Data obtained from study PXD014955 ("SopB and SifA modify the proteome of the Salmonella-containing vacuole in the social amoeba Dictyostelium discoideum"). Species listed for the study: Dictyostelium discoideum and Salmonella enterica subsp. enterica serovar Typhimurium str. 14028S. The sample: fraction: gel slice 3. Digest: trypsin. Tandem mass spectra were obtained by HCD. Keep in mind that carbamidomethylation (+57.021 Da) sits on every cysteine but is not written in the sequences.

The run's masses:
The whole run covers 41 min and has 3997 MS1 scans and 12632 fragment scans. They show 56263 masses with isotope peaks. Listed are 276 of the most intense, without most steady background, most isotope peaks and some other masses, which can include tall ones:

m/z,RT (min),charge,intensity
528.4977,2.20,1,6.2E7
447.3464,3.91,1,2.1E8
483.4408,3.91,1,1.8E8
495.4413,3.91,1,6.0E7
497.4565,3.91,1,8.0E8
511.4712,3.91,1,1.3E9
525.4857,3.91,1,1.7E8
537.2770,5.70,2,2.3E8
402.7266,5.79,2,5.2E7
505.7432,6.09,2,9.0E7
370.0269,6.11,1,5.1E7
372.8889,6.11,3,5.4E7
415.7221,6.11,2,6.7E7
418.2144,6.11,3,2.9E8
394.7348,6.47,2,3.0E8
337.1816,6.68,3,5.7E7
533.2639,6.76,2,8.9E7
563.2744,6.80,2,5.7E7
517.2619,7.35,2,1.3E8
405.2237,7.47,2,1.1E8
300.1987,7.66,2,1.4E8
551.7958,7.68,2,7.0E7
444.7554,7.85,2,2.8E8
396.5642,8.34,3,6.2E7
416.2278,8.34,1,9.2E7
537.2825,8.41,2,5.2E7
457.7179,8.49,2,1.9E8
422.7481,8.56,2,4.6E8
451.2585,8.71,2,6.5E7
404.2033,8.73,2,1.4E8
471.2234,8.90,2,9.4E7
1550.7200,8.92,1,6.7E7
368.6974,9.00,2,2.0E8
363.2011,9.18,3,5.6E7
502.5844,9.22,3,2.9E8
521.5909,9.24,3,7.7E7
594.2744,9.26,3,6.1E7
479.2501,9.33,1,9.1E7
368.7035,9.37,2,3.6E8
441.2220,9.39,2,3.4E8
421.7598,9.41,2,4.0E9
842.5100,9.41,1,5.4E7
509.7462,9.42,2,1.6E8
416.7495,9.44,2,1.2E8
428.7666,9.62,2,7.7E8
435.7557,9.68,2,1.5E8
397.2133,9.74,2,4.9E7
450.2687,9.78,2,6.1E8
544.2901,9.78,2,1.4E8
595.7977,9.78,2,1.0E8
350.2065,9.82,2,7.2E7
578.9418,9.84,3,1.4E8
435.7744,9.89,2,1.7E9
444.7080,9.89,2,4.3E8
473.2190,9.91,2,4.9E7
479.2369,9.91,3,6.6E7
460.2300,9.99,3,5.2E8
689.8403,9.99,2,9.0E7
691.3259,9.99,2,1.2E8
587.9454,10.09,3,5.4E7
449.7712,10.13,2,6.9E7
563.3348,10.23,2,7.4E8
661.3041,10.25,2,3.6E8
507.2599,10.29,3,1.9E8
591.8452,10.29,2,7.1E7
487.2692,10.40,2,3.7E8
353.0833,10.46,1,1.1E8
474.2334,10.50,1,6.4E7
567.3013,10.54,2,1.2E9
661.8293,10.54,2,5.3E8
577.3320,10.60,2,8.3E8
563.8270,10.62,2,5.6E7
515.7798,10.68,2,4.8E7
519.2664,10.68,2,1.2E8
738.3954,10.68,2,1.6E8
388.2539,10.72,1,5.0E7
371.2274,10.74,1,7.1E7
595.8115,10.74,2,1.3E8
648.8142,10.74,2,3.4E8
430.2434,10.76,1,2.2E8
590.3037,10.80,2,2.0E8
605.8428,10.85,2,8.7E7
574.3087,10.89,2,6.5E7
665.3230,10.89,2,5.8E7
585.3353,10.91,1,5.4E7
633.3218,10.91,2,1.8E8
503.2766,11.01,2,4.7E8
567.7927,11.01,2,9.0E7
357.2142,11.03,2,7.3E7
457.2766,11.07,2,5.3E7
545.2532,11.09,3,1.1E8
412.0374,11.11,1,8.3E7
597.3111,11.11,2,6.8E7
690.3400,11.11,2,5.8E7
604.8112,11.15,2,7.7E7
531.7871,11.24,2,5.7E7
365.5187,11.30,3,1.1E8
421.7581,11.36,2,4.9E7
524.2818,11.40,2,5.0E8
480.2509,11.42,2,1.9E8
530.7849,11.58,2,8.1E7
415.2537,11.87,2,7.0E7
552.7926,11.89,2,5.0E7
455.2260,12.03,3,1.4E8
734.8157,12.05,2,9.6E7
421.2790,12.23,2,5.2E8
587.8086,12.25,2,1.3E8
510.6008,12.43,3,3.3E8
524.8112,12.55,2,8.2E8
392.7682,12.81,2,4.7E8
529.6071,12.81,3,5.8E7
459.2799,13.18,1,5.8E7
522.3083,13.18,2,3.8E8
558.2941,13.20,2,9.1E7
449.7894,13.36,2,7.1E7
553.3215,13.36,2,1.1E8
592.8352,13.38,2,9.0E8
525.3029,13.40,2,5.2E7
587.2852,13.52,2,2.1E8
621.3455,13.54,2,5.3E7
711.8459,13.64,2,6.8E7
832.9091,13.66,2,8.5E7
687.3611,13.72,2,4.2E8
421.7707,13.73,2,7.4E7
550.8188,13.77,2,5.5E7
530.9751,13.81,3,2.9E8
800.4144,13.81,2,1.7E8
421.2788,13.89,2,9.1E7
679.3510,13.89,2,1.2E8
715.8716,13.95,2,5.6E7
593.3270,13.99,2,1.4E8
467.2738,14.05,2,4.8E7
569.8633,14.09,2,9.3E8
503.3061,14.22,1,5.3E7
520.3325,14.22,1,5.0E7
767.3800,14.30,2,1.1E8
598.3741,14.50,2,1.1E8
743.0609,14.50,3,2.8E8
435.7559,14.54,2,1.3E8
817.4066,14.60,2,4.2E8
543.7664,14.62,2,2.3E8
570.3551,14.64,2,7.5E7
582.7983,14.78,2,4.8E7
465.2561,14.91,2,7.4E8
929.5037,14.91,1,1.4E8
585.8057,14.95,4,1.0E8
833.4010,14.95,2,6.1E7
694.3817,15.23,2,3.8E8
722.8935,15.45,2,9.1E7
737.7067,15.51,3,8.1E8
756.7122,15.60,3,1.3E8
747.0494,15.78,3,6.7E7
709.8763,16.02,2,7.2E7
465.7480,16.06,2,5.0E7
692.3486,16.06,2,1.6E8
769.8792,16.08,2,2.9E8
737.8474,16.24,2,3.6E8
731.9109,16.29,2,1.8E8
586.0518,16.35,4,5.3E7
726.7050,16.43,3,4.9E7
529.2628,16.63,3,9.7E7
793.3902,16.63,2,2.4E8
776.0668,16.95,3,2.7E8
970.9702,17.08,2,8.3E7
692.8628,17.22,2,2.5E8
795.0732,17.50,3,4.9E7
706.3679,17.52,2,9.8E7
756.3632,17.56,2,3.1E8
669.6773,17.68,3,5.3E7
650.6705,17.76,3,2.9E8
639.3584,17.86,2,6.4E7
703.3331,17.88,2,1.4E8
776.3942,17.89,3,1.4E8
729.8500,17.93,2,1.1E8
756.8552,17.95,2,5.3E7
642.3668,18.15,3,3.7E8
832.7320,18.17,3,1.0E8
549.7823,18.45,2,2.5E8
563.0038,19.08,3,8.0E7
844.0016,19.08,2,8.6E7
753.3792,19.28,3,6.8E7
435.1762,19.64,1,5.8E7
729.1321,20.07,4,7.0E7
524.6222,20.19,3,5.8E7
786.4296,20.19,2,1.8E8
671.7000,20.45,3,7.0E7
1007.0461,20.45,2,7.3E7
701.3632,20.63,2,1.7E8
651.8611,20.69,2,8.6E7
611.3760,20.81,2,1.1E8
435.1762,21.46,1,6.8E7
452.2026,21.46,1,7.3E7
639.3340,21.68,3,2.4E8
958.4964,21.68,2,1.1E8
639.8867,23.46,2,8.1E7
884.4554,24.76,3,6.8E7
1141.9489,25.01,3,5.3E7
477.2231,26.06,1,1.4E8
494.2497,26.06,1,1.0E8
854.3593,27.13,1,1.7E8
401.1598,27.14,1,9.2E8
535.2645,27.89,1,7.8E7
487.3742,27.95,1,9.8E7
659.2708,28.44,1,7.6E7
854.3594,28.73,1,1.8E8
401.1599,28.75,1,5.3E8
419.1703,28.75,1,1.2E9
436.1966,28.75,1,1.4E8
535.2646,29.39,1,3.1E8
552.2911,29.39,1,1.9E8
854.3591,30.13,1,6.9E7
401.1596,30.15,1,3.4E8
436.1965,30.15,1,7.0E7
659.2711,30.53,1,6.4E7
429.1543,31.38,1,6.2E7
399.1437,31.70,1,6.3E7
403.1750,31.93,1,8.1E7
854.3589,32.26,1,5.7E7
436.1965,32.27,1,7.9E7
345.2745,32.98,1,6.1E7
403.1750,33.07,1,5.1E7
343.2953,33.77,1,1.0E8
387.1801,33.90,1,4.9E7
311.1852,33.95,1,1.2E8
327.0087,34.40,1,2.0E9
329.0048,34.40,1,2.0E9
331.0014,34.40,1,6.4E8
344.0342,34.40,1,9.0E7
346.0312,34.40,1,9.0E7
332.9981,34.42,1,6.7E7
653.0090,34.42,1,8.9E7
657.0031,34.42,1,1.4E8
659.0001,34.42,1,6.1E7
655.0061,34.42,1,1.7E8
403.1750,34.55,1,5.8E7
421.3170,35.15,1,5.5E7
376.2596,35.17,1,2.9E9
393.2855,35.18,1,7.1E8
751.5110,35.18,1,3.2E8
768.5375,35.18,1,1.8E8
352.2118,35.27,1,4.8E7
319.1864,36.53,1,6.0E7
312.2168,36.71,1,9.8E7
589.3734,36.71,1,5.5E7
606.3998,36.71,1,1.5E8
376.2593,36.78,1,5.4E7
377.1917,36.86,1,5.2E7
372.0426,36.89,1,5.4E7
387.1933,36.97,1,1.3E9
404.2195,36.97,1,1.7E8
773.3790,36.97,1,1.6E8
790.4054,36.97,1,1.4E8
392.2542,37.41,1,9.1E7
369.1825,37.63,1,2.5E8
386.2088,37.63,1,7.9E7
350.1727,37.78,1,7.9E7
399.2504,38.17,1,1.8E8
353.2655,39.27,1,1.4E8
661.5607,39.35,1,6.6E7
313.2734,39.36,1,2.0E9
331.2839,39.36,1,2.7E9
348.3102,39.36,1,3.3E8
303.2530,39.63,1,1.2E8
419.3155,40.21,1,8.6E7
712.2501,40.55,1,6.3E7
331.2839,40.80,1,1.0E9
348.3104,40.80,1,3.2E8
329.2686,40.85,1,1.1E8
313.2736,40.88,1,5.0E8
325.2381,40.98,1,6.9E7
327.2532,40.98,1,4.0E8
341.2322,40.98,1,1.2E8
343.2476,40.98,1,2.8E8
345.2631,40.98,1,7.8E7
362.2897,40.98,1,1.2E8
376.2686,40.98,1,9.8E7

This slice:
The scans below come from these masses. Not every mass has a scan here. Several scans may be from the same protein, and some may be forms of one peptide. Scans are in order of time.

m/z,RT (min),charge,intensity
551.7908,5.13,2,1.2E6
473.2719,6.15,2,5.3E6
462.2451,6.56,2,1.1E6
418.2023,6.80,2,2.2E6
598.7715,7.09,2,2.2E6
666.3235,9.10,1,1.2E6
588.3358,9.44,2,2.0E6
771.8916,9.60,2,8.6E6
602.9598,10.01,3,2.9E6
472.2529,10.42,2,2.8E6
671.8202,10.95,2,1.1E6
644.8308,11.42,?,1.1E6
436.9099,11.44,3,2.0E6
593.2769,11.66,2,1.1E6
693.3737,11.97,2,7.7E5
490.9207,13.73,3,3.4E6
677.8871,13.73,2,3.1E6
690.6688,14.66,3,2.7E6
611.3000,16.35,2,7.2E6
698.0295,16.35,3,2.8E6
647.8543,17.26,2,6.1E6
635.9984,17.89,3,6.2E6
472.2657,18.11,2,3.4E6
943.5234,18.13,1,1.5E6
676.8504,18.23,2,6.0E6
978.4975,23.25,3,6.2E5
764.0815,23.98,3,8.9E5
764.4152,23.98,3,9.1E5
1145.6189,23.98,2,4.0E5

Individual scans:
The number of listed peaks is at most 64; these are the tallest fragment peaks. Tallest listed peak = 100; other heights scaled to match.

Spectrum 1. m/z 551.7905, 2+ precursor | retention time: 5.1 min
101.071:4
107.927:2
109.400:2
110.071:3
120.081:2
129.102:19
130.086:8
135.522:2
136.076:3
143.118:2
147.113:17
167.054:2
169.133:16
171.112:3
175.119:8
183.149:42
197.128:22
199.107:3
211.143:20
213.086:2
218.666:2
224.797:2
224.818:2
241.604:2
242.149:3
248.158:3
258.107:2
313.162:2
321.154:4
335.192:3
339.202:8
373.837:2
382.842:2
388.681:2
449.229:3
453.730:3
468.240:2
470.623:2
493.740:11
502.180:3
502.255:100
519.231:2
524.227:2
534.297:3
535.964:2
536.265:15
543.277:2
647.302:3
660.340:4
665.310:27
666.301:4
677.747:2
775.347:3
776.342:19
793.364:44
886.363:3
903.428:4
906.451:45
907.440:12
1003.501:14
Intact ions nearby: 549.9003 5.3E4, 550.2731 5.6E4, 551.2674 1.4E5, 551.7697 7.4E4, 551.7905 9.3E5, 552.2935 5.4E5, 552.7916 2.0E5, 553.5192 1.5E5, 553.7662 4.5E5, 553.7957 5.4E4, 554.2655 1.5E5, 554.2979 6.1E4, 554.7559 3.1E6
ID: VPLQESNSTK (0.99)
Source protein: DUF4460 domain-containing protein (DDB_G0277327, Q86K67)
Labelled peaks:
y1 147.113
y2 248.158
y3 335.192
y4 449.229
y5 536.265
y6 665.310
y7 793.364
y8 906.451
y8 2+ 453.730
y9 1003.501
y9 2+ 502.255
b2 197.128
y1-H2O 129.102
y1-NH3 130.086
y6-H2O 647.302
y7-NH3 776.342
y9-NH3 2+ 493.740
a2 169.133
p-NH3 2+ 543.277
internal PL-CO 183.149
internal PL 211.143
internal LQ 242.149
internal QE 258.107
internal PLQ 339.202
imm(Q) 101.071

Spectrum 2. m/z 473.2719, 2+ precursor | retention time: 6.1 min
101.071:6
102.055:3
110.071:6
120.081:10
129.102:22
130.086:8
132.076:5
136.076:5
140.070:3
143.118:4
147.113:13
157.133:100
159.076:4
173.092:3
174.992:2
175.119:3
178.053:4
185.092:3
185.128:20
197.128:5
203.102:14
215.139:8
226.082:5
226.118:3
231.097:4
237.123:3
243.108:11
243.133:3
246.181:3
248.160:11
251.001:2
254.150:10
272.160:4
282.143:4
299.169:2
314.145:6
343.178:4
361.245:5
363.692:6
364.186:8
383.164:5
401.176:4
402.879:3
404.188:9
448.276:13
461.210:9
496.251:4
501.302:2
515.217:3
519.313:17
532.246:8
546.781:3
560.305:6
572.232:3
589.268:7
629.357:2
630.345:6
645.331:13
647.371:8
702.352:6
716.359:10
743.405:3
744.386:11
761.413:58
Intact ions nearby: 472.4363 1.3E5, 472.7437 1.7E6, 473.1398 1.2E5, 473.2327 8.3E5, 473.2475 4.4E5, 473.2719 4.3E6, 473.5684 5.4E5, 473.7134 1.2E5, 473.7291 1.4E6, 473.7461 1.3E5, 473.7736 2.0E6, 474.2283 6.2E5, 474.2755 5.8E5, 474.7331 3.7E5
ID: AINQASLTK (0.99)
Source protein: DUF4460 domain-containing protein (DDB_G0277327, Q86K67)
Labelled peaks:
y1 147.113
y2 248.160
y3 361.245
y4 448.276
y5 519.313
y6 647.371
y7 761.413
b2 185.128
b3 299.169
y1-H2O 129.102
y1-NH3 130.086
y5-H2O 501.302
y6-H2O 629.357
y6-NH3 630.345
y7-H2O 743.405
y7-NH3 744.386
b3-NH3 282.143
a2 157.133
internal AS 159.076
internal LT-H2O 197.128
internal LT 215.139
internal NQ 243.108
internal ASL-H2O 254.150
internal ASL 272.160
internal NQA 314.145
internal NQAS 401.176
imm(Q) 101.071

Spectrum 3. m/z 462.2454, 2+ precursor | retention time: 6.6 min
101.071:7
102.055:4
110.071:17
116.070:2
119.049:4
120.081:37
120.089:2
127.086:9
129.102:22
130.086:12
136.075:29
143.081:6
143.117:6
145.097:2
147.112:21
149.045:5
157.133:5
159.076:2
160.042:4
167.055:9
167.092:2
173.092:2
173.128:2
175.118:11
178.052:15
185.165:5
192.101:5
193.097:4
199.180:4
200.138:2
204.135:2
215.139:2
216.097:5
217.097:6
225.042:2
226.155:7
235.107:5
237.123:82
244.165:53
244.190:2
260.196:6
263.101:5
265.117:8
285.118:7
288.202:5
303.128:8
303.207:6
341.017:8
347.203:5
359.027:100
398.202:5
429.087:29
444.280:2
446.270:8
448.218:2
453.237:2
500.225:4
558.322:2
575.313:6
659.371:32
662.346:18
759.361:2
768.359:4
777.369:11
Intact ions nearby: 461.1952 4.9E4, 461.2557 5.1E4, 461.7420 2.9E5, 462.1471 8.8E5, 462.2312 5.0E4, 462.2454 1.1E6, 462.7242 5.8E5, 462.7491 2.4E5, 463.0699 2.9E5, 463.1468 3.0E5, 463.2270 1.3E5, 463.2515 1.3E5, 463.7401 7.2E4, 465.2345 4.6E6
ID: TYTNSIPK (0.99)
Source protein: Uncharacterized protein (DDB_G0284169, Q54Q29)
Labelled peaks:
y1 147.112
y2 244.165
y4 444.280
y5 558.322
y6 659.371
b2 265.117
b7 777.369
y1-H2O 129.102
y1-NH3 130.086
y2-H2O 226.155
b7-H2O 759.361
a2 237.123
p-H2O 2+ 453.237
internal TNS-H2O 285.118
internal TNS 303.128
imm(Y) 136.075

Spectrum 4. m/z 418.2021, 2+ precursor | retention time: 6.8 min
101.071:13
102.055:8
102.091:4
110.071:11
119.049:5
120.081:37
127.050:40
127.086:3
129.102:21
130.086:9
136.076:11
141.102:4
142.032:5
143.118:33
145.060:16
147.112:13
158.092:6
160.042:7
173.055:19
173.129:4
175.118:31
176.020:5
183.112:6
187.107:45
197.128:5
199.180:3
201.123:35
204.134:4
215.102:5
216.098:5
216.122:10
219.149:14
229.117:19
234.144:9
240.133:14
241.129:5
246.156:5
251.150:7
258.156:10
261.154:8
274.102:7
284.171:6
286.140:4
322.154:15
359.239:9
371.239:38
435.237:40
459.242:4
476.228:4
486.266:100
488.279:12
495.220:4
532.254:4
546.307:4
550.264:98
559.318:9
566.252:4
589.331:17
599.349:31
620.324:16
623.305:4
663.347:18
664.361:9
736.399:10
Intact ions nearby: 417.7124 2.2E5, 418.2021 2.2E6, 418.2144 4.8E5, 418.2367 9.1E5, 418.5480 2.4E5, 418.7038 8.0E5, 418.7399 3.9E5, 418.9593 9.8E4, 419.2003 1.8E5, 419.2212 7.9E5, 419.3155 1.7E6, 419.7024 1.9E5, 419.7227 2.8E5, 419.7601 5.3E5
ID: GDIDIM[Oxidation]R (0.99)
Source protein: DUF4460 domain-containing protein (DDB_G0277327, Q86K67)
Labelled peaks:
y1 175.118
y2 322.154
y3 435.237
y4 550.264
y5 663.347
b2 173.055
b3 286.140
y1-NH3 158.092
y2-CH4SO 258.156
y3-CH4SO 371.239
y4-CH4SO 486.266
y4-H2O 532.254
y5-CH4SO 599.349
a2 145.060

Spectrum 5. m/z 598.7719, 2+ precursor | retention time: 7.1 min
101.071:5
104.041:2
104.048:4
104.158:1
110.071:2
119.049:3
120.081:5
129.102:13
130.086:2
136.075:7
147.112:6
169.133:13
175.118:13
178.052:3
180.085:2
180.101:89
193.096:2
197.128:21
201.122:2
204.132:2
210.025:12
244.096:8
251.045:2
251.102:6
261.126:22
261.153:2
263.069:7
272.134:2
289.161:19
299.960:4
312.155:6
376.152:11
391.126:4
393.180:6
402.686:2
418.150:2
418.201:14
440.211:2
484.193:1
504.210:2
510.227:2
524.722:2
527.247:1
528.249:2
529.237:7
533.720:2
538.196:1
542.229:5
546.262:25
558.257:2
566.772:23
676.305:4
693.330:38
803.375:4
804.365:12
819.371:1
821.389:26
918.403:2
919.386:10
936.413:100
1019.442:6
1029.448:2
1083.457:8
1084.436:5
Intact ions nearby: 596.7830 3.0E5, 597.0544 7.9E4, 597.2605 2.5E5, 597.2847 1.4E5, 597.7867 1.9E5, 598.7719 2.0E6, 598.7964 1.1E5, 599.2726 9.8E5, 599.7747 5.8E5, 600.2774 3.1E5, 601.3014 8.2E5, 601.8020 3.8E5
ID: LM[Oxidation]DQFQENR (0.99)
Source protein: DUF4460 domain-containing protein (DDB_G0277327, Q86K67)
Labelled peaks:
y1 175.118
y2 289.161
y3 418.201
y4 546.262
y5 693.330
y6 821.389
y7 936.413
y8 1083.457
y8 2+ 542.229
b2 261.126
b3 376.152
b4 504.210
y2-NH3 272.134
y4-H2O 528.249
y4-NH3 529.237
y5-NH3 676.305
y6-H2O 803.375
y6-NH3 804.365
y6-NH3 2+ 402.686
y7-H2O 918.403
y7-NH3 919.386
y8-CH4SO 2+ 510.227
y8-NH3 2+ 533.720
b2-CH4SO 197.128
b3-CH4SO 312.155
b4-CH4SO 440.211
p-CH4SO 2+ 566.772
internal M[Oxidation]D 263.069
internal M[Oxidation]DQ 391.126
internal M[Oxidation]DQF 538.196
imm(Q) 101.071
imm(F) 120.081

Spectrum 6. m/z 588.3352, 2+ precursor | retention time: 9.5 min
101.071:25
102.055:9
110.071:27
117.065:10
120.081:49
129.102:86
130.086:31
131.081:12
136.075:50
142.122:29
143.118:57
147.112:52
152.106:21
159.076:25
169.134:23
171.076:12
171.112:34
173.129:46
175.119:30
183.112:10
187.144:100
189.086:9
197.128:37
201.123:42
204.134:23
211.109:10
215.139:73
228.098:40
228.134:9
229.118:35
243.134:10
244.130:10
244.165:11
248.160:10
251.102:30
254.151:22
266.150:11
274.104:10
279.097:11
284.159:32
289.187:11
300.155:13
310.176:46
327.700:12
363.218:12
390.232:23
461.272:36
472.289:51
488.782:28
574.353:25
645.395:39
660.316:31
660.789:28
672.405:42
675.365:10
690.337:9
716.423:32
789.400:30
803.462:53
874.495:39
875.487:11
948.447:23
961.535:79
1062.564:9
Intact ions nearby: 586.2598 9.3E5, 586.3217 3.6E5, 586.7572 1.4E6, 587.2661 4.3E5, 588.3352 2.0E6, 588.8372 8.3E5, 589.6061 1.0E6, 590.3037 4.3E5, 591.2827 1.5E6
ID: LTSASAAIATAAK (0.99)
Source protein: Protovillin (vilB, P36418)
Labelled peaks:
y1 147.112
y3 289.187
y4 390.232
y5 461.272
y6 574.353
y7 645.395
y8 716.423
y9 803.462
y10 874.495
y11 961.535
y12 1062.564
b2 215.139
y1-H2O 129.102
y1-NH3 130.086
y2-NH3 201.123
b2-H2O 197.128
b3-H2O 284.159
a2 187.144
internal ATA 244.130

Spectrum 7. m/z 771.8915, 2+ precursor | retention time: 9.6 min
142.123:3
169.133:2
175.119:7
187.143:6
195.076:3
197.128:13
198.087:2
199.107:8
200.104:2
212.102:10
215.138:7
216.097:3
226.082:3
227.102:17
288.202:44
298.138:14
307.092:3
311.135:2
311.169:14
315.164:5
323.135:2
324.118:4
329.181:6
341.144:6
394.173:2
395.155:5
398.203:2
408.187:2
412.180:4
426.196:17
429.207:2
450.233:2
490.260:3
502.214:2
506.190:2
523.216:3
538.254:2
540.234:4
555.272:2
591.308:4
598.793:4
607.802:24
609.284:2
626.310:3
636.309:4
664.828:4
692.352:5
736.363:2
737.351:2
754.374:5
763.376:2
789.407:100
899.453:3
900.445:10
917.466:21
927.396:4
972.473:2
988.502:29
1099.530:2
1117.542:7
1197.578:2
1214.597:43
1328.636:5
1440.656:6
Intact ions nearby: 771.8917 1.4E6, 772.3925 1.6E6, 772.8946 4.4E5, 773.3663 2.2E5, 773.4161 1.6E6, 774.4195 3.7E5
ID: LTNPEAQPTTSDLR (0.99)
Source protein: DUF4460 domain-containing protein (DDB_G0277327, Q86K67)
Labelled peaks:
y1 175.119
y2 288.202
y4 490.260
y5 591.308
y6 692.352
y7 789.407
y8 917.466
y9 988.502
y10 1117.542
y11 1214.597
y11 2+ 607.802
y12 1328.636
y12 2+ 664.828
b2 215.138
b3 329.181
b5 555.272
b6 626.310
b7 754.374
y8-H2O 899.453
y8-NH3 900.445
y8-H2O 2+ 450.233
y10-H2O 1099.530
y11-NH3 1197.578
y11-H2O 2+ 598.793
b2-H2O 197.128
b3-H2O 311.169
b5-NH3 538.254
b6-NH3 609.284
b7-H2O 736.363
b7-NH3 737.351
a2 187.143
p-NH3 2+ 763.376
internal TN-H2O 198.087
internal PT 199.107
internal AQ 200.104
internal NP 212.102
internal TN 216.097
internal PE 227.102
internal PEA 298.138
internal NPE-H2O 323.135
internal NPE 341.144
internal AQPT 398.203
internal NPEA 412.180
internal PEAQ 426.196
internal PTTSD 502.214

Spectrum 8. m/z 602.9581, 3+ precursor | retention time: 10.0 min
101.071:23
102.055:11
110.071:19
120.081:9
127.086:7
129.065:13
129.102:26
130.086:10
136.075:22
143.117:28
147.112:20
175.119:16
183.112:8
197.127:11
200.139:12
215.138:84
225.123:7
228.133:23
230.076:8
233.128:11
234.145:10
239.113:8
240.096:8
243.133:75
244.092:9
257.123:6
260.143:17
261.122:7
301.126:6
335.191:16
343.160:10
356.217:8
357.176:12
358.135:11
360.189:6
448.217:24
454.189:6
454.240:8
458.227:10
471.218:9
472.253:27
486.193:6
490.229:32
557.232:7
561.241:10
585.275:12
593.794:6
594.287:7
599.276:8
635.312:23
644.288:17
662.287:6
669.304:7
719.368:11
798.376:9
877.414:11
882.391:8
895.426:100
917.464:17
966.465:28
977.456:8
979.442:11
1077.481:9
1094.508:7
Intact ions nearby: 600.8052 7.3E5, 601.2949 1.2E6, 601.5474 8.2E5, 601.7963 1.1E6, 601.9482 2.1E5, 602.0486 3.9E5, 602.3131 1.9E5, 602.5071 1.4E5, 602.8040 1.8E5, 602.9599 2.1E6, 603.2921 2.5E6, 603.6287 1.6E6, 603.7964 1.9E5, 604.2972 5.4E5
ID: IEINDQQAPYYHTSK (0.99)
Source protein: DUF4460 domain-containing protein (DDB_G0277327, Q86K67)
Labelled peaks:
y1 147.112
y2 234.145
y3 335.191
y4 472.253
y5 635.312
y6 798.376
y7 895.426
y7 2+ 448.217
y8 966.465
y11 2+ 669.304
b2 243.133
b3 356.217
y1-H2O 129.102
y1-NH3 130.086
y4-H2O 454.240
y7-H2O 877.414
b2-H2O 225.123
a2 215.138
internal IN-CO 200.139
internal IN 228.133
internal ND 230.076
internal PY-CO 233.128
internal HT 239.113
internal DQ 244.092
internal QQ 257.123
internal PY 261.122
internal YH 301.126
internal IND 343.160
internal EIN 357.176
internal NDQ 358.135
internal INDQ 471.218
internal NDQQ 486.193
internal PYYH 561.241
internal PYYHT 662.287
imm(Q) 101.071
imm(E) 102.055
imm(H) 110.071
imm(Y) 136.075

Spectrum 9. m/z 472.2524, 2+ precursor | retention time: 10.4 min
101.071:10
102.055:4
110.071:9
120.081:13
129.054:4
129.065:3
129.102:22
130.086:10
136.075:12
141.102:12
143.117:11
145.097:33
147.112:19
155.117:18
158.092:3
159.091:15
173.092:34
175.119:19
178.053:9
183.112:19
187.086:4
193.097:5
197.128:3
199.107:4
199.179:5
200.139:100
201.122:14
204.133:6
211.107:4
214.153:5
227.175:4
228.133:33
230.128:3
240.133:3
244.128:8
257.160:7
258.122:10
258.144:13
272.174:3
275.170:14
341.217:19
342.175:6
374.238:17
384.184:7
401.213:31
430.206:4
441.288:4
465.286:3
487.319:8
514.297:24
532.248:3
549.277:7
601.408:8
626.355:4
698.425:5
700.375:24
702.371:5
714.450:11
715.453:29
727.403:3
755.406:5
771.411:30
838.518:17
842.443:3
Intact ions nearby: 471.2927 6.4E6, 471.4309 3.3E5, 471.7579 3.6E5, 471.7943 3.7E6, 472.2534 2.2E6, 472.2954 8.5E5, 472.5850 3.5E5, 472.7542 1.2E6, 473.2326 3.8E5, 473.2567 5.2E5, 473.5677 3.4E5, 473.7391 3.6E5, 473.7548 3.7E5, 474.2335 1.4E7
ID: TAAWIPER (0.99)
Source protein: Lysosomal beta glucosidase (gluA, Q23892)
Labelled peaks:
y1 175.119
y3 401.213
y4 514.297
y5 700.375
y6 771.411
y7 842.443
b2 173.092
b3 244.128
b4 430.206
y1-NH3 158.092
y3-NH3 384.184
y5-NH3 2+ 342.175
a2 145.097
imm(E) 102.055
imm(W) 159.091

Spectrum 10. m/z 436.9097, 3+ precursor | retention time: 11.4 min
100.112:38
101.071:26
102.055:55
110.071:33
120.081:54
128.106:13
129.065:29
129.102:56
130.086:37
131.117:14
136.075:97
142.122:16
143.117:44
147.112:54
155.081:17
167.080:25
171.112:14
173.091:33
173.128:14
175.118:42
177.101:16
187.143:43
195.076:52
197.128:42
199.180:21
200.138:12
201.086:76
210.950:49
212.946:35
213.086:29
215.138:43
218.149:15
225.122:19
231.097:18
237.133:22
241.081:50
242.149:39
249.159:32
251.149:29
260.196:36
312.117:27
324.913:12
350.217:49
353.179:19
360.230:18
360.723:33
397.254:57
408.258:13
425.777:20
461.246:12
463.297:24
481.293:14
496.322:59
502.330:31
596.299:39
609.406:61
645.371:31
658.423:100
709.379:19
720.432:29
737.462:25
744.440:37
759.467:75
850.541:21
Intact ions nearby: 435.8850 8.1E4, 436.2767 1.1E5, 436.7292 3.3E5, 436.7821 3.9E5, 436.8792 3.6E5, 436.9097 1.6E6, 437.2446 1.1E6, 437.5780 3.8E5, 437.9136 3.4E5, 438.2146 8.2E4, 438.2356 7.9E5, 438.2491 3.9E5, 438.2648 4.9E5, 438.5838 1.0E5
ID: EEAELQIVHLK (0.99)
Source protein: DUF4460 domain-containing protein (DDB_G0277327, Q86K67)
Labelled peaks:
y1 147.112
y2 260.196
y3 397.254
y4 496.322
y5 609.406
y6 737.462
y7 850.541
y7 2+ 425.777
y1-H2O 129.102
y1-NH3 130.086
y6-NH3 720.432
y6-NH3 2+ 360.723
y8-H2O 2+ 481.293
b2-H2O 241.081
b3-H2O 312.117
a1 102.055
a2 231.097
internal IVH 350.217
imm(Q) 101.071
imm(H) 110.071

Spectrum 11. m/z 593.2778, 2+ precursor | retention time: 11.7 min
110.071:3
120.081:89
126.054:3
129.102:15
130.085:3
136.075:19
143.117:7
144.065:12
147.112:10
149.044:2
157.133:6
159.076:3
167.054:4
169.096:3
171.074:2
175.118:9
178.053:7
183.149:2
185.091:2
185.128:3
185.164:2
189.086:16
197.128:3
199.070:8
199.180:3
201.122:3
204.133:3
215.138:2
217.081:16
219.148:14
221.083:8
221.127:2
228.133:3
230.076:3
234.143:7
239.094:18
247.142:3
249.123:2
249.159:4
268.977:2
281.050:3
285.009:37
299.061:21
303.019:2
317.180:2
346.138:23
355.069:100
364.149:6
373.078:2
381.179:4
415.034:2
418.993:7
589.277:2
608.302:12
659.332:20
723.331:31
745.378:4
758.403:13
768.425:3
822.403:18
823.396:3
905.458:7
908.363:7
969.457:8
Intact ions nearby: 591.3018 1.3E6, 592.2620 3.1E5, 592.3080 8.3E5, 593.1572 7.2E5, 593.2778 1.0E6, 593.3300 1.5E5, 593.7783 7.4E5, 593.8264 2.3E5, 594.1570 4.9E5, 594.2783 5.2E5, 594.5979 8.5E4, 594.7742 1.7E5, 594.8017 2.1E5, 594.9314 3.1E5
ID: DTFVDNLM[Oxidation]SK (0.99)
Source protein: Lysosomal beta glucosidase (gluA, Q23892)
Labelled peaks:
y1 147.112
y2 234.143
y3 381.179
y5 608.302
y6 723.331
y7 822.403
b2 217.081
b3 364.149
y1-H2O 129.102
y1-NH3 130.085
y3-CH4SO 317.180
y6-CH4SO 659.332
y7-CH4SO 758.403
b2-H2O 199.070
b3-H2O 346.138
a2 189.086
imm(F) 120.081

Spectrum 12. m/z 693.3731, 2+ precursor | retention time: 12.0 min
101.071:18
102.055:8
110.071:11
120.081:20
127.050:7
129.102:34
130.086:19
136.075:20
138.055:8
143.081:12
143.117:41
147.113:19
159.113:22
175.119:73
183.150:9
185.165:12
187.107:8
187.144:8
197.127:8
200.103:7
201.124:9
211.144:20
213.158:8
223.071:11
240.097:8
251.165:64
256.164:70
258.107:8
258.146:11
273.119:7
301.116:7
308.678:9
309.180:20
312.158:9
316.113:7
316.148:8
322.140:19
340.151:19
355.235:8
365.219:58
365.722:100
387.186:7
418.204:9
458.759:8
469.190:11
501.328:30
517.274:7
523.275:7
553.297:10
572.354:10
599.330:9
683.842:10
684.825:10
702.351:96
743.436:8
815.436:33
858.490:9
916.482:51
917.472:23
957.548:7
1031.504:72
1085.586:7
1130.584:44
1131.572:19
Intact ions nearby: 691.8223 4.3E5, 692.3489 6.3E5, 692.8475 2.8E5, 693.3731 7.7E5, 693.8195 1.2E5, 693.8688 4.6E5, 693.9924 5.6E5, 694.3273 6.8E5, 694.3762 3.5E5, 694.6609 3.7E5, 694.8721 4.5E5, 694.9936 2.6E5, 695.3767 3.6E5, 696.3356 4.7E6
ID: AAIVDTIGQVQDR (0.99)
Source protein: Lysosomal beta glucosidase (gluA, Q23892)
Labelled peaks:
y1 175.119
y3 418.204
y4 517.274
y6 702.351
y7 815.436
y8 916.482
y9 1031.504
y10 1130.584
b2 143.081
b3 256.164
b4 355.235
y2-NH3 273.119
b6-H2O 553.297
internal VDT 316.148
internal DTIG 387.186
imm(Q) 101.071

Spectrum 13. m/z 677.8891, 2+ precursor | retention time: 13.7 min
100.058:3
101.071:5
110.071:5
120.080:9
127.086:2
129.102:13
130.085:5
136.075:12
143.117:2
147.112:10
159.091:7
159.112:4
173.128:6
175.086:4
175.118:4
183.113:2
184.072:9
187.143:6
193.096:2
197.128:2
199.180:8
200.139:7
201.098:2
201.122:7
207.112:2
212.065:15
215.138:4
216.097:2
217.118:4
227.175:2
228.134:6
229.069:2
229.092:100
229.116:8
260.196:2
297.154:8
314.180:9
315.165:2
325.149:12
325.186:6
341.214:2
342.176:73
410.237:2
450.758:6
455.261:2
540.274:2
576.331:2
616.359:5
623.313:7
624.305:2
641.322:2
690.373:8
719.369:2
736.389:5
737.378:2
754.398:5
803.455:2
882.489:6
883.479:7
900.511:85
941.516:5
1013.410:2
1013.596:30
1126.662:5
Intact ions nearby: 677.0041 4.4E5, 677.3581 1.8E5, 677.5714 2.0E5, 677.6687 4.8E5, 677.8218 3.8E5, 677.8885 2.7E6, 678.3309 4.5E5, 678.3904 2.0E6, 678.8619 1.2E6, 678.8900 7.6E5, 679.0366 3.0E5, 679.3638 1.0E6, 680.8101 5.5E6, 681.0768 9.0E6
ID: NNILPLNTNTIK (0.99)
Source protein: Lysosomal beta glucosidase (gluA, Q23892)
Labelled peaks:
y1 147.112
y2 260.196
y5 576.331
y6 690.373
y7 803.455
y8 900.511
y8 2+ 450.758
y9 1013.596
y10 1126.662
b2 229.092
b3 342.176
b4 455.261
y1-H2O 129.102
y1-NH3 130.085
y8-H2O 882.489
y8-NH3 883.479
b2-NH3 212.065
b3-NH3 325.149
a2 201.098
a3 314.180
internal TI-CO 187.143
internal TI-H2O 197.128
internal IL-CO 199.180
internal NI-CO 200.139
internal TI 215.138
internal NT 216.097
internal IL 227.175
internal NI 228.134
internal PLN 325.186
internal NIL 341.214
internal PLNTN 540.274
internal PLNTNT 641.322

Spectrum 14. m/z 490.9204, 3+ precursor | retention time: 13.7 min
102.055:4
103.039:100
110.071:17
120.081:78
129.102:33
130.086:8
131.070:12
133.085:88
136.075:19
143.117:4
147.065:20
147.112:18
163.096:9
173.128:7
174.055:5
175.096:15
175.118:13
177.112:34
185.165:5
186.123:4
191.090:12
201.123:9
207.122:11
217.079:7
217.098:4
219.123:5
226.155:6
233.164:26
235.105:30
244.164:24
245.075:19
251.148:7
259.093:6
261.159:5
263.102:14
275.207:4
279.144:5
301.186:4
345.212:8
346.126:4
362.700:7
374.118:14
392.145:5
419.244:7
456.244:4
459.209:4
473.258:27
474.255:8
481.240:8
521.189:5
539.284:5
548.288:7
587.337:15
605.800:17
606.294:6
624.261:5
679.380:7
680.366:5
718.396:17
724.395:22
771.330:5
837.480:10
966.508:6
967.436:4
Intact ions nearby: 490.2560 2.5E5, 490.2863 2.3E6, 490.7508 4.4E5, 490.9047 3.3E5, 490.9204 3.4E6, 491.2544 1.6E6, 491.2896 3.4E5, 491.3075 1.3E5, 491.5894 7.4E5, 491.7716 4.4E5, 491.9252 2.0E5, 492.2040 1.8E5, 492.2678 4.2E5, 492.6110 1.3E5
ID: IFDEEIHIETPK (0.99)
Source protein: DUF4460 domain-containing protein (DDB_G0277327, Q86K67)
Labelled peaks:
y1 147.112
y2 244.164
y3 345.212
y4 474.255
y5 587.337
y6 724.395
y6 2+ 362.700
y7 837.480
y7 2+ 419.244
y9 2+ 548.288
y10 2+ 605.800
b2 261.159
y1-H2O 129.102
y1-NH3 130.086
y2-H2O 226.155
y4-H2O 456.244
y9-H2O 2+ 539.284
a2 233.164
internal DEE 374.118
internal FDE 392.145
internal HIET 481.240
internal FDEE 521.189
imm(E) 102.055
imm(H) 110.071
imm(F) 120.081

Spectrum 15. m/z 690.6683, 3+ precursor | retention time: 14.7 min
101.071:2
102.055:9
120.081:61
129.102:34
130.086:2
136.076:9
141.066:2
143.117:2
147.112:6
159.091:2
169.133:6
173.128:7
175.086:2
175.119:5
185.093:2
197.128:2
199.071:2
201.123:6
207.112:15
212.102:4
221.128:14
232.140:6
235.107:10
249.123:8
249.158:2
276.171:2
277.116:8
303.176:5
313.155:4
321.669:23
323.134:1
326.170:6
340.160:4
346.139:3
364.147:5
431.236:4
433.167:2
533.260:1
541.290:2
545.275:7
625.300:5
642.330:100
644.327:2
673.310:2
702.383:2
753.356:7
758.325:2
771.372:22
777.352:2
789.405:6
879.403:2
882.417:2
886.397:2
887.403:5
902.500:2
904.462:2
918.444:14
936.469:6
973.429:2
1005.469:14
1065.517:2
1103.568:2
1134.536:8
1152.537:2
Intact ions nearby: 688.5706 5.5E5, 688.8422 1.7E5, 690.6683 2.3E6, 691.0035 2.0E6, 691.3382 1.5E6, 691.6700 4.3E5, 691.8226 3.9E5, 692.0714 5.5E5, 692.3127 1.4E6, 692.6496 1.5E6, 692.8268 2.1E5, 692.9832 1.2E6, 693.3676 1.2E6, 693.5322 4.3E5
ID: TFKPVESFESFEPNQAGR (0.99)
Source protein: DUF4460 domain-containing protein (DDB_G0277327, Q86K67)
Labelled peaks:
y1 175.119
y2 232.140
y3 303.176
y4 431.236
y5 545.275
y6 642.330
y6 2+ 321.669
y7 771.372
y8 918.444
y9 1005.469
y10 1134.536
b2 249.123
b6 702.383
b7 789.405
b8 936.469
b9 1065.517
b9 2+ 533.260
b10 1152.537
y6-NH3 625.300
y6-NH3 2+ 313.155
y7-H2O 753.356
a2 221.128
internal PV-CO 169.133
internal PV 197.128
internal SF-CO 207.112
internal PN 212.102
internal SF 235.107
internal FK 276.171
internal FE 277.116
internal PVE 326.170
internal PNQ 340.160
internal ESF-H2O 346.139
internal ESF 364.147
imm(Q) 101.071
imm(E) 102.055
imm(F) 120.081

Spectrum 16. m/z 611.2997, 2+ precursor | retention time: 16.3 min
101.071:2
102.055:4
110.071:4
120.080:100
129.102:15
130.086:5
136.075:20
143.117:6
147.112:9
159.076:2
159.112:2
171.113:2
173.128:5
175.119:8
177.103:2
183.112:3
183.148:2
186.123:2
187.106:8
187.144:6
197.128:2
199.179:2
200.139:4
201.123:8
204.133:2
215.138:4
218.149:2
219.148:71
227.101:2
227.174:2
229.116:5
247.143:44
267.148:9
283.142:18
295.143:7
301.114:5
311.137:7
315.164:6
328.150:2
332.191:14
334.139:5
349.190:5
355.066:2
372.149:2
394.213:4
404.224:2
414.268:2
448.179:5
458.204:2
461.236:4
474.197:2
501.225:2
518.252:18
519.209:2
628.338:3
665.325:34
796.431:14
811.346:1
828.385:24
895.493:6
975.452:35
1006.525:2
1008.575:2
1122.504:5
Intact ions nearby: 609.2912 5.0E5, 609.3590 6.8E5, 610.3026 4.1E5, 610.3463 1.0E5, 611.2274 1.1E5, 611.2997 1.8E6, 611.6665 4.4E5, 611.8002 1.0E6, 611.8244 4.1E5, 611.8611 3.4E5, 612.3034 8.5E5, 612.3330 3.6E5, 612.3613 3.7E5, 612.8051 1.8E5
ID: VFFYFGENAK (0.99)
Source protein: DUF4460 domain-containing protein (DDB_G0277327, Q86K67)
Labelled peaks:
y1 147.112
y2 218.149
y3 332.191
y4 461.236
y5 518.252
y6 665.325
y7 828.385
y8 975.452
b2 247.143
b3 394.213
y1-H2O 129.102
y1-NH3 130.086
y2-H2O 200.139
y2-NH3 201.123
y3-NH3 315.164
y5-NH3 501.225
a2 219.148
internal FF-CO 267.148
internal FY-CO 283.142
internal FF 295.143
internal GEN 301.114
internal FY 311.137
internal FGE 334.139
internal GENA 372.149
internal FGEN 448.179
internal FFY 458.204
imm(E) 102.055
imm(F) 120.080
imm(Y) 136.075

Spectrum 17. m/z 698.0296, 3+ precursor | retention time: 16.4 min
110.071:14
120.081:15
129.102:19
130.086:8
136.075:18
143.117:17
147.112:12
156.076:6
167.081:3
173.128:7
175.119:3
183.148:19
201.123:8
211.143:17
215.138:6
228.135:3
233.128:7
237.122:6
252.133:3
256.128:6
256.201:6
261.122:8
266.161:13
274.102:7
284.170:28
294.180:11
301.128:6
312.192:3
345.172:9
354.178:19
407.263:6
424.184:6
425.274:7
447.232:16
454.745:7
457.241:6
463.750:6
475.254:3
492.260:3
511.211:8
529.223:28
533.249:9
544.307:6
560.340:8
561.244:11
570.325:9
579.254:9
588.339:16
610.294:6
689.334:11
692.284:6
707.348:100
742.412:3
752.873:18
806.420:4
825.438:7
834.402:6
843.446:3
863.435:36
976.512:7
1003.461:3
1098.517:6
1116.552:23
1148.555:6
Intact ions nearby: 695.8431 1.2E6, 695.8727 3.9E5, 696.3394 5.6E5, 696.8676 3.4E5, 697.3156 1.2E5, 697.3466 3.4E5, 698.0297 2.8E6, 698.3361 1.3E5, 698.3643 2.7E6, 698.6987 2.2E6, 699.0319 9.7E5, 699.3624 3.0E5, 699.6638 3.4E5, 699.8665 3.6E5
ID: LPLTYPGTTGDIGVPYYHK (0.98)
Source protein: Lysosomal beta glucosidase (gluA, Q23892)
Labelled peaks:
y1 147.112
y2 284.170
y3 447.232
y4 610.294
y5 707.348
y5 2+ 354.178
y6 806.420
y7 863.435
y8 976.512
y10 1148.555
y14 2+ 752.873
y15 2+ 834.402
b2 211.143
b4 425.274
b5 588.339
b7 742.412
b11 1116.552
y1-H2O 129.102
y1-NH3 130.086
y2-H2O 266.161
b4-H2O 407.263
b5-H2O 570.325
b8-H2O 825.438
a2 183.148
a5 560.340
internal LT 215.138
internal YP-CO 233.128
internal PGT 256.128
internal YP 261.122
internal TGD 274.102
internal PLT-H2O 294.180
internal YH 301.128
internal PLT 312.192
internal PYY 424.184
internal PLTY 475.254
internal PGTTGD 529.223
internal PYYH 561.244
imm(H) 110.071
imm(Y) 136.075

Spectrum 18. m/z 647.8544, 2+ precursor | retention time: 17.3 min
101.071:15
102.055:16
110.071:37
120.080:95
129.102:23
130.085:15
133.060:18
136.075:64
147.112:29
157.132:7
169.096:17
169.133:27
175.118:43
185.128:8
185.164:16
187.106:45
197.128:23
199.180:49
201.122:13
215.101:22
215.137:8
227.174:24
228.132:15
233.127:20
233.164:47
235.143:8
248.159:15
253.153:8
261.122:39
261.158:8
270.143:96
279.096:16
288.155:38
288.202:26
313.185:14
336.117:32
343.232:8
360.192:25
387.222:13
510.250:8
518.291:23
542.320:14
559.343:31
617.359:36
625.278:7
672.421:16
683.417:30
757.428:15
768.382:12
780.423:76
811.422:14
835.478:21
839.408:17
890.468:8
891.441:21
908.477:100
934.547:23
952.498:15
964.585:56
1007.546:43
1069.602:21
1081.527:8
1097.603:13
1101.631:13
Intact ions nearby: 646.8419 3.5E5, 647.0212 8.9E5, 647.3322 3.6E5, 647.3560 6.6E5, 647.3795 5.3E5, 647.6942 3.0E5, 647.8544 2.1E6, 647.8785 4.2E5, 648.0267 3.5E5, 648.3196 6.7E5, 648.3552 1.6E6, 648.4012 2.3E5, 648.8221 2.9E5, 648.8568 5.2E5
ID: SSLVQYVTELR (0.99)
Source protein: DUF4460 domain-containing protein (DDB_G0277327, Q86K67)
Labelled peaks:
y1 175.118
y2 288.202
y4 518.291
y5 617.359
y6 780.423
y7 908.477
y8 1007.546
b3 288.155
b4 387.222
y7-H2O 890.468
b3-H2O 270.143
imm(Q) 101.071
imm(E) 102.055
imm(Y) 136.075
Looks chimeric with: DVQLTLDTFDK, charge 2, m/z 647.83; its peaks: y1 147.112, b2 215.101, y4 510.250, y5 625.278, y7 839.408, y8 952.498

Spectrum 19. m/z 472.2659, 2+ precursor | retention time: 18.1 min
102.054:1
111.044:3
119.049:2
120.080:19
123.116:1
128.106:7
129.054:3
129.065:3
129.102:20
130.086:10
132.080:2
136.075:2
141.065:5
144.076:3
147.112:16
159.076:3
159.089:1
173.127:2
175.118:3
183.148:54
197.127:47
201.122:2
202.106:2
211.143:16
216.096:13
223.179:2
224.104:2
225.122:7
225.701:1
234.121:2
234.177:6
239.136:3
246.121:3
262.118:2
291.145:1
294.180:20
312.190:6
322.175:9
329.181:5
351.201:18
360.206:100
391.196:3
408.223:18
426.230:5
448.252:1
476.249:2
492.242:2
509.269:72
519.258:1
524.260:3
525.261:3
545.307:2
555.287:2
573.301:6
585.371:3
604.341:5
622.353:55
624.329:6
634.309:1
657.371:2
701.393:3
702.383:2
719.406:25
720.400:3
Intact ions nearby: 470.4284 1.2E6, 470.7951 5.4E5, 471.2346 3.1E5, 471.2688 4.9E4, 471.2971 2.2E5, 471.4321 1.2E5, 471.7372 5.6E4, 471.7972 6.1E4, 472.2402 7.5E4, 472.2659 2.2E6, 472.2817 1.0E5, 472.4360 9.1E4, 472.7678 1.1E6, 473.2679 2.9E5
ID: [Gln->pyro-Glu]-QLPLTNFK (0.99)
Source protein: DUF4460 domain-containing protein (DDB_G0277327, Q86K67)
Labelled peaks:
y1 147.112
y2 294.180
y3 408.223
y4 509.269
y5 622.353
y6 719.406
y6 2+ 360.206
b2 225.122
b3 322.175
y1-H2O 129.102
y1-NH3 130.086
y3-NH3 391.196
y4-NH3 492.242
y5-H2O 604.341
y6-H2O 701.393
y6-NH3 702.383
y6-H2O 2+ 351.201
a2 197.127
internal LP-CO 183.148
internal LP 211.143
internal TN 216.096
internal NF-CO 234.121
internal NF 262.118
internal PLT 312.190
internal LTN 329.181
internal PLTN 426.230
internal LTNF 476.249
internal PLTNF 573.301
imm(F) 120.080

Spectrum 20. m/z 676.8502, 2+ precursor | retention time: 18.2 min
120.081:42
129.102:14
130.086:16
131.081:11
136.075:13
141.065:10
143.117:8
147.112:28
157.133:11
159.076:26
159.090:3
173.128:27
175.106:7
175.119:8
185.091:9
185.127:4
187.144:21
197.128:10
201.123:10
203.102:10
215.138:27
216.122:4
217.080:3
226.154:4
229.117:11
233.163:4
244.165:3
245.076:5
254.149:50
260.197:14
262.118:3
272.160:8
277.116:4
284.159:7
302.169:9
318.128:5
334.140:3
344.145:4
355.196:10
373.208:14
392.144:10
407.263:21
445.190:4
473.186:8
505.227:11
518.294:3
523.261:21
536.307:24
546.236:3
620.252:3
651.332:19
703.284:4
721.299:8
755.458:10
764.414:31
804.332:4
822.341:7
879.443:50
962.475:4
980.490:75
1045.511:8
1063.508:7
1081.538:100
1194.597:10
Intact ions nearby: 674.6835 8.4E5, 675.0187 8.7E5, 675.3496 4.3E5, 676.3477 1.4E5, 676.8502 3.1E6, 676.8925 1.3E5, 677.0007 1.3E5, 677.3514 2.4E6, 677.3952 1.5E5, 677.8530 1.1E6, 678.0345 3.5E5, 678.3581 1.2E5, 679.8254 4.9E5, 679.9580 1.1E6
ID: ASITTDLDEFIK (0.99)
Source protein: DUF4460 domain-containing protein (DDB_G0277327, Q86K67)
Labelled peaks:
y1 147.112
y2 260.197
y3 407.263
y4 536.307
y5 651.332
y6 764.414
y7 879.443
y8 980.490
y9 1081.538
b2 159.076
b3 272.160
b4 373.208
y1-H2O 129.102
y1-NH3 130.086
y4-H2O 518.294
y8-H2O 962.475
b2-H2O 141.065
b3-H2O 254.149
b4-H2O 355.196
a2 131.081
a3 244.165
internal SI-CO 173.128
internal TT-CO 175.106
internal TT-H2O 185.091
internal IT-CO 187.144
internal IT-H2O 197.128
internal SI 201.123
internal TT 203.102
internal IT 215.138
internal TD 217.080
internal DL 229.117
internal DE 245.076
internal EF 277.116
internal SIT-H2O 284.159
internal SIT 302.169
internal TTD 318.128
internal DLD 344.145
internal DEF 392.144
internal TDLD 445.190
internal DLDE 473.186
internal LDEF 505.227
imm(F) 120.081

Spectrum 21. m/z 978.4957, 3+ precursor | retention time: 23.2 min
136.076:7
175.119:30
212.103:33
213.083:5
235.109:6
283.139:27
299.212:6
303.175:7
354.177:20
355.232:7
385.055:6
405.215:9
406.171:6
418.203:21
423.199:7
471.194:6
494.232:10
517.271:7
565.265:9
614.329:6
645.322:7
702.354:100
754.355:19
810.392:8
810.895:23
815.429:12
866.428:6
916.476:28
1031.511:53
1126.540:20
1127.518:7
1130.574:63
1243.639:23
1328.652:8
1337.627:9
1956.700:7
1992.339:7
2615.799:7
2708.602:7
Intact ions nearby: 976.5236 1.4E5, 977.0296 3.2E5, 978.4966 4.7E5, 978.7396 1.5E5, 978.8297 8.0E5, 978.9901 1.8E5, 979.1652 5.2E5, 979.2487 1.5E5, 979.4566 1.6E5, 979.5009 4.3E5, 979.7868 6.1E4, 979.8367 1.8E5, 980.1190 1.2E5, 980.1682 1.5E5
Against scan 12, the neutral mass is about 1547.73 Da heavier. Recurring here: that scan's y1, y3, y4, y6, y7, y8, y9 and y10.
ID: YALGLFSNPYPNPNAAIVDTIGQVQDR (0.99)
Source protein: Lysosomal beta glucosidase (gluA, Q23892)
Labelled peaks:
y1 175.119
y3 418.203
y4 517.271
y5 645.322
y6 702.354
y7 815.429
y8 916.476
y9 1031.511
y10 1130.574
y11 1243.639
b2 235.109
b4 405.215
b8 866.428
b10 1126.540
b12 1337.627
internal NP 212.103
internal PNA 283.139
internal PNAA 354.177
internal ALGL 355.232
internal PNPN 423.199
internal PNPNA 494.232
internal PNPNAA 565.265
imm(Y) 136.076

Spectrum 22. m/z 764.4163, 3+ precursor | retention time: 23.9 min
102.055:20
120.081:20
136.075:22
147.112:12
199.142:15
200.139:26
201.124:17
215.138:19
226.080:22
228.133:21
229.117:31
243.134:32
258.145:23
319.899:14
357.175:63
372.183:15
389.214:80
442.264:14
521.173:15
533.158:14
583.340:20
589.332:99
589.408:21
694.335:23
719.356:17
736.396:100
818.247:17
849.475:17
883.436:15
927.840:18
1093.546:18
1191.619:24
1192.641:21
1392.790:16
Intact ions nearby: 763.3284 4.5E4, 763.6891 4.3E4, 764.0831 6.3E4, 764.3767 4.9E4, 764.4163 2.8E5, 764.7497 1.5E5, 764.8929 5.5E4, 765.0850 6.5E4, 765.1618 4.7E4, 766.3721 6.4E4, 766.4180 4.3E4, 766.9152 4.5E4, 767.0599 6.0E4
ID: LENLLGSSSVVVENLFSINQK picked at isotope +1 (0.90)
Source protein: DUF4460 domain-containing protein (DDB_G0277327, Q86K67)
Labelled peaks:
y1 147.112
y3 389.214
y5 589.332
y6 736.396
y7 849.475
y10 1191.619
b2 243.134
b3 357.175
b5 583.340
y2-NH3 258.145
y3-NH3 372.183
y6-NH3 719.356
b9-H2O 883.436
a2 215.138
internal VV 199.142
internal NL-CO 200.139
internal SI 201.124
internal NL 228.133
internal VE 229.117
imm(E) 102.055
imm(F) 120.081

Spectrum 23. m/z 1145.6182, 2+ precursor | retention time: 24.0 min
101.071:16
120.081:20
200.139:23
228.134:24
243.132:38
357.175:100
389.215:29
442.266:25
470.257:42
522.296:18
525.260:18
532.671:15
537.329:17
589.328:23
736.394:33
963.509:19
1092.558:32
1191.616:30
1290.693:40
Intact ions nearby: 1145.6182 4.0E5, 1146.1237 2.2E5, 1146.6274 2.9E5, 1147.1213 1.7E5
ID: LENLLGSSSVVVENLFSINQK (0.99)
Source protein: DUF4460 domain-containing protein (DDB_G0277327, Q86K67)
Labelled peaks:
y3 389.215
y5 589.328
y6 736.394
y8 963.509
y9 1092.558
y10 1191.616
y11 1290.693
b2 243.132
b3 357.175
b4 470.257
a4 442.266
internal NL-CO 200.139
internal NL 228.134
imm(Q) 101.071
imm(F) 120.081

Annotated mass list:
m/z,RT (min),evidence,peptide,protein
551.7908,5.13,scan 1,VPLQESNSTK,DUF4460 domain-containing protein (Q86K67)
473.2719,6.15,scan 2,AINQASLTK,DUF4460 domain-containing protein (Q86K67)
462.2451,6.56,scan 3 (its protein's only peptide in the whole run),TYTNSIPK,Uncharacterized protein (Q54Q29) (rests on one peptide)
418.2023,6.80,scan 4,GDIDIM[Oxidation]R,DUF4460 domain-containing protein (Q86K67)
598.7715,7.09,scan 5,LM[Oxidation]DQFQENR,DUF4460 domain-containing protein (Q86K67)
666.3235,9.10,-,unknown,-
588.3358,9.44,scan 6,LTSASAAIATAAK,vilB
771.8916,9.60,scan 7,LTNPEAQPTTSDLR,DUF4460 domain-containing protein (Q86K67)
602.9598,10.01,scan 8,IEINDQQAPYYHTSK,DUF4460 domain-containing protein (Q86K67)
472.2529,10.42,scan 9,TAAWIPER,gluA
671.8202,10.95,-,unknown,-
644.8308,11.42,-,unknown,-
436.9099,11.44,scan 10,EEAELQIVHLK,DUF4460 domain-containing protein (Q86K67)
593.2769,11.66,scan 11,DTFVDNLM[Oxidation]SK,gluA
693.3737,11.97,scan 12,AAIVDTIGQVQDR,gluA
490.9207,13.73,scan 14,IFDEEIHIETPK,DUF4460 domain-containing protein (Q86K67)
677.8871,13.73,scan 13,NNILPLNTNTIK,gluA
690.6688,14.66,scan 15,TFKPVESFESFEPNQAGR,DUF4460 domain-containing protein (Q86K67)
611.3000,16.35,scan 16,VFFYFGENAK,DUF4460 domain-containing protein (Q86K67)
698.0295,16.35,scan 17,LPLTYPGTTGDIGVPYYHK,gluA
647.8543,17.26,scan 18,SSLVQYVTELR,DUF4460 domain-containing protein (Q86K67)
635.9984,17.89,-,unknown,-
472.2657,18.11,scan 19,[Gln->pyro-Glu]-QLPLTNFK,DUF4460 domain-containing protein (Q86K67)
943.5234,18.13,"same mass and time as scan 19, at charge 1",[Gln->pyro-Glu]-QLPLTNFK,DUF4460 domain-containing protein (Q86K67)
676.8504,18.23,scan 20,ASITTDLDEFIK,DUF4460 domain-containing protein (Q86K67)
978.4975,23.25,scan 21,YALGLFSNPYPNPNAAIVDTIGQVQDR,gluA
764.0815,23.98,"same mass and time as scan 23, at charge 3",LENLLGSSSVVVENLFSINQK,DUF4460 domain-containing protein (Q86K67)
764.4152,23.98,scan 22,LENLLGSSSVVVENLFSINQK picked at isotope +1,DUF4460 domain-containing protein (Q86K67)
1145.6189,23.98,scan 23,LENLLGSSSVVVENLFSINQK,DUF4460 domain-containing protein (Q86K67)

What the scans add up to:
- Scans 1, 2, 4, 5, 7, 8, 10, 14, 15, 16, 18, 19, 20, 22 and 23: 14 peptides of DUF4460 domain-containing protein (DDB_G0277327, Q86K67). These scans cover residues 84-101, 106-132, 162-170, 237-247, 300-311, 331-356, 362-372, 457-477, 514-521, 557-566 and 577-590 of its 1117 residues.
- Scans 9, 11, 12, 13, 17 and 21: 6 peptides of Lysosomal beta glucosidase (gluA, Q23892). These scans cover residues 77-86, 298-305, 433-459, 477-488 and 662-680 of its 821 residues.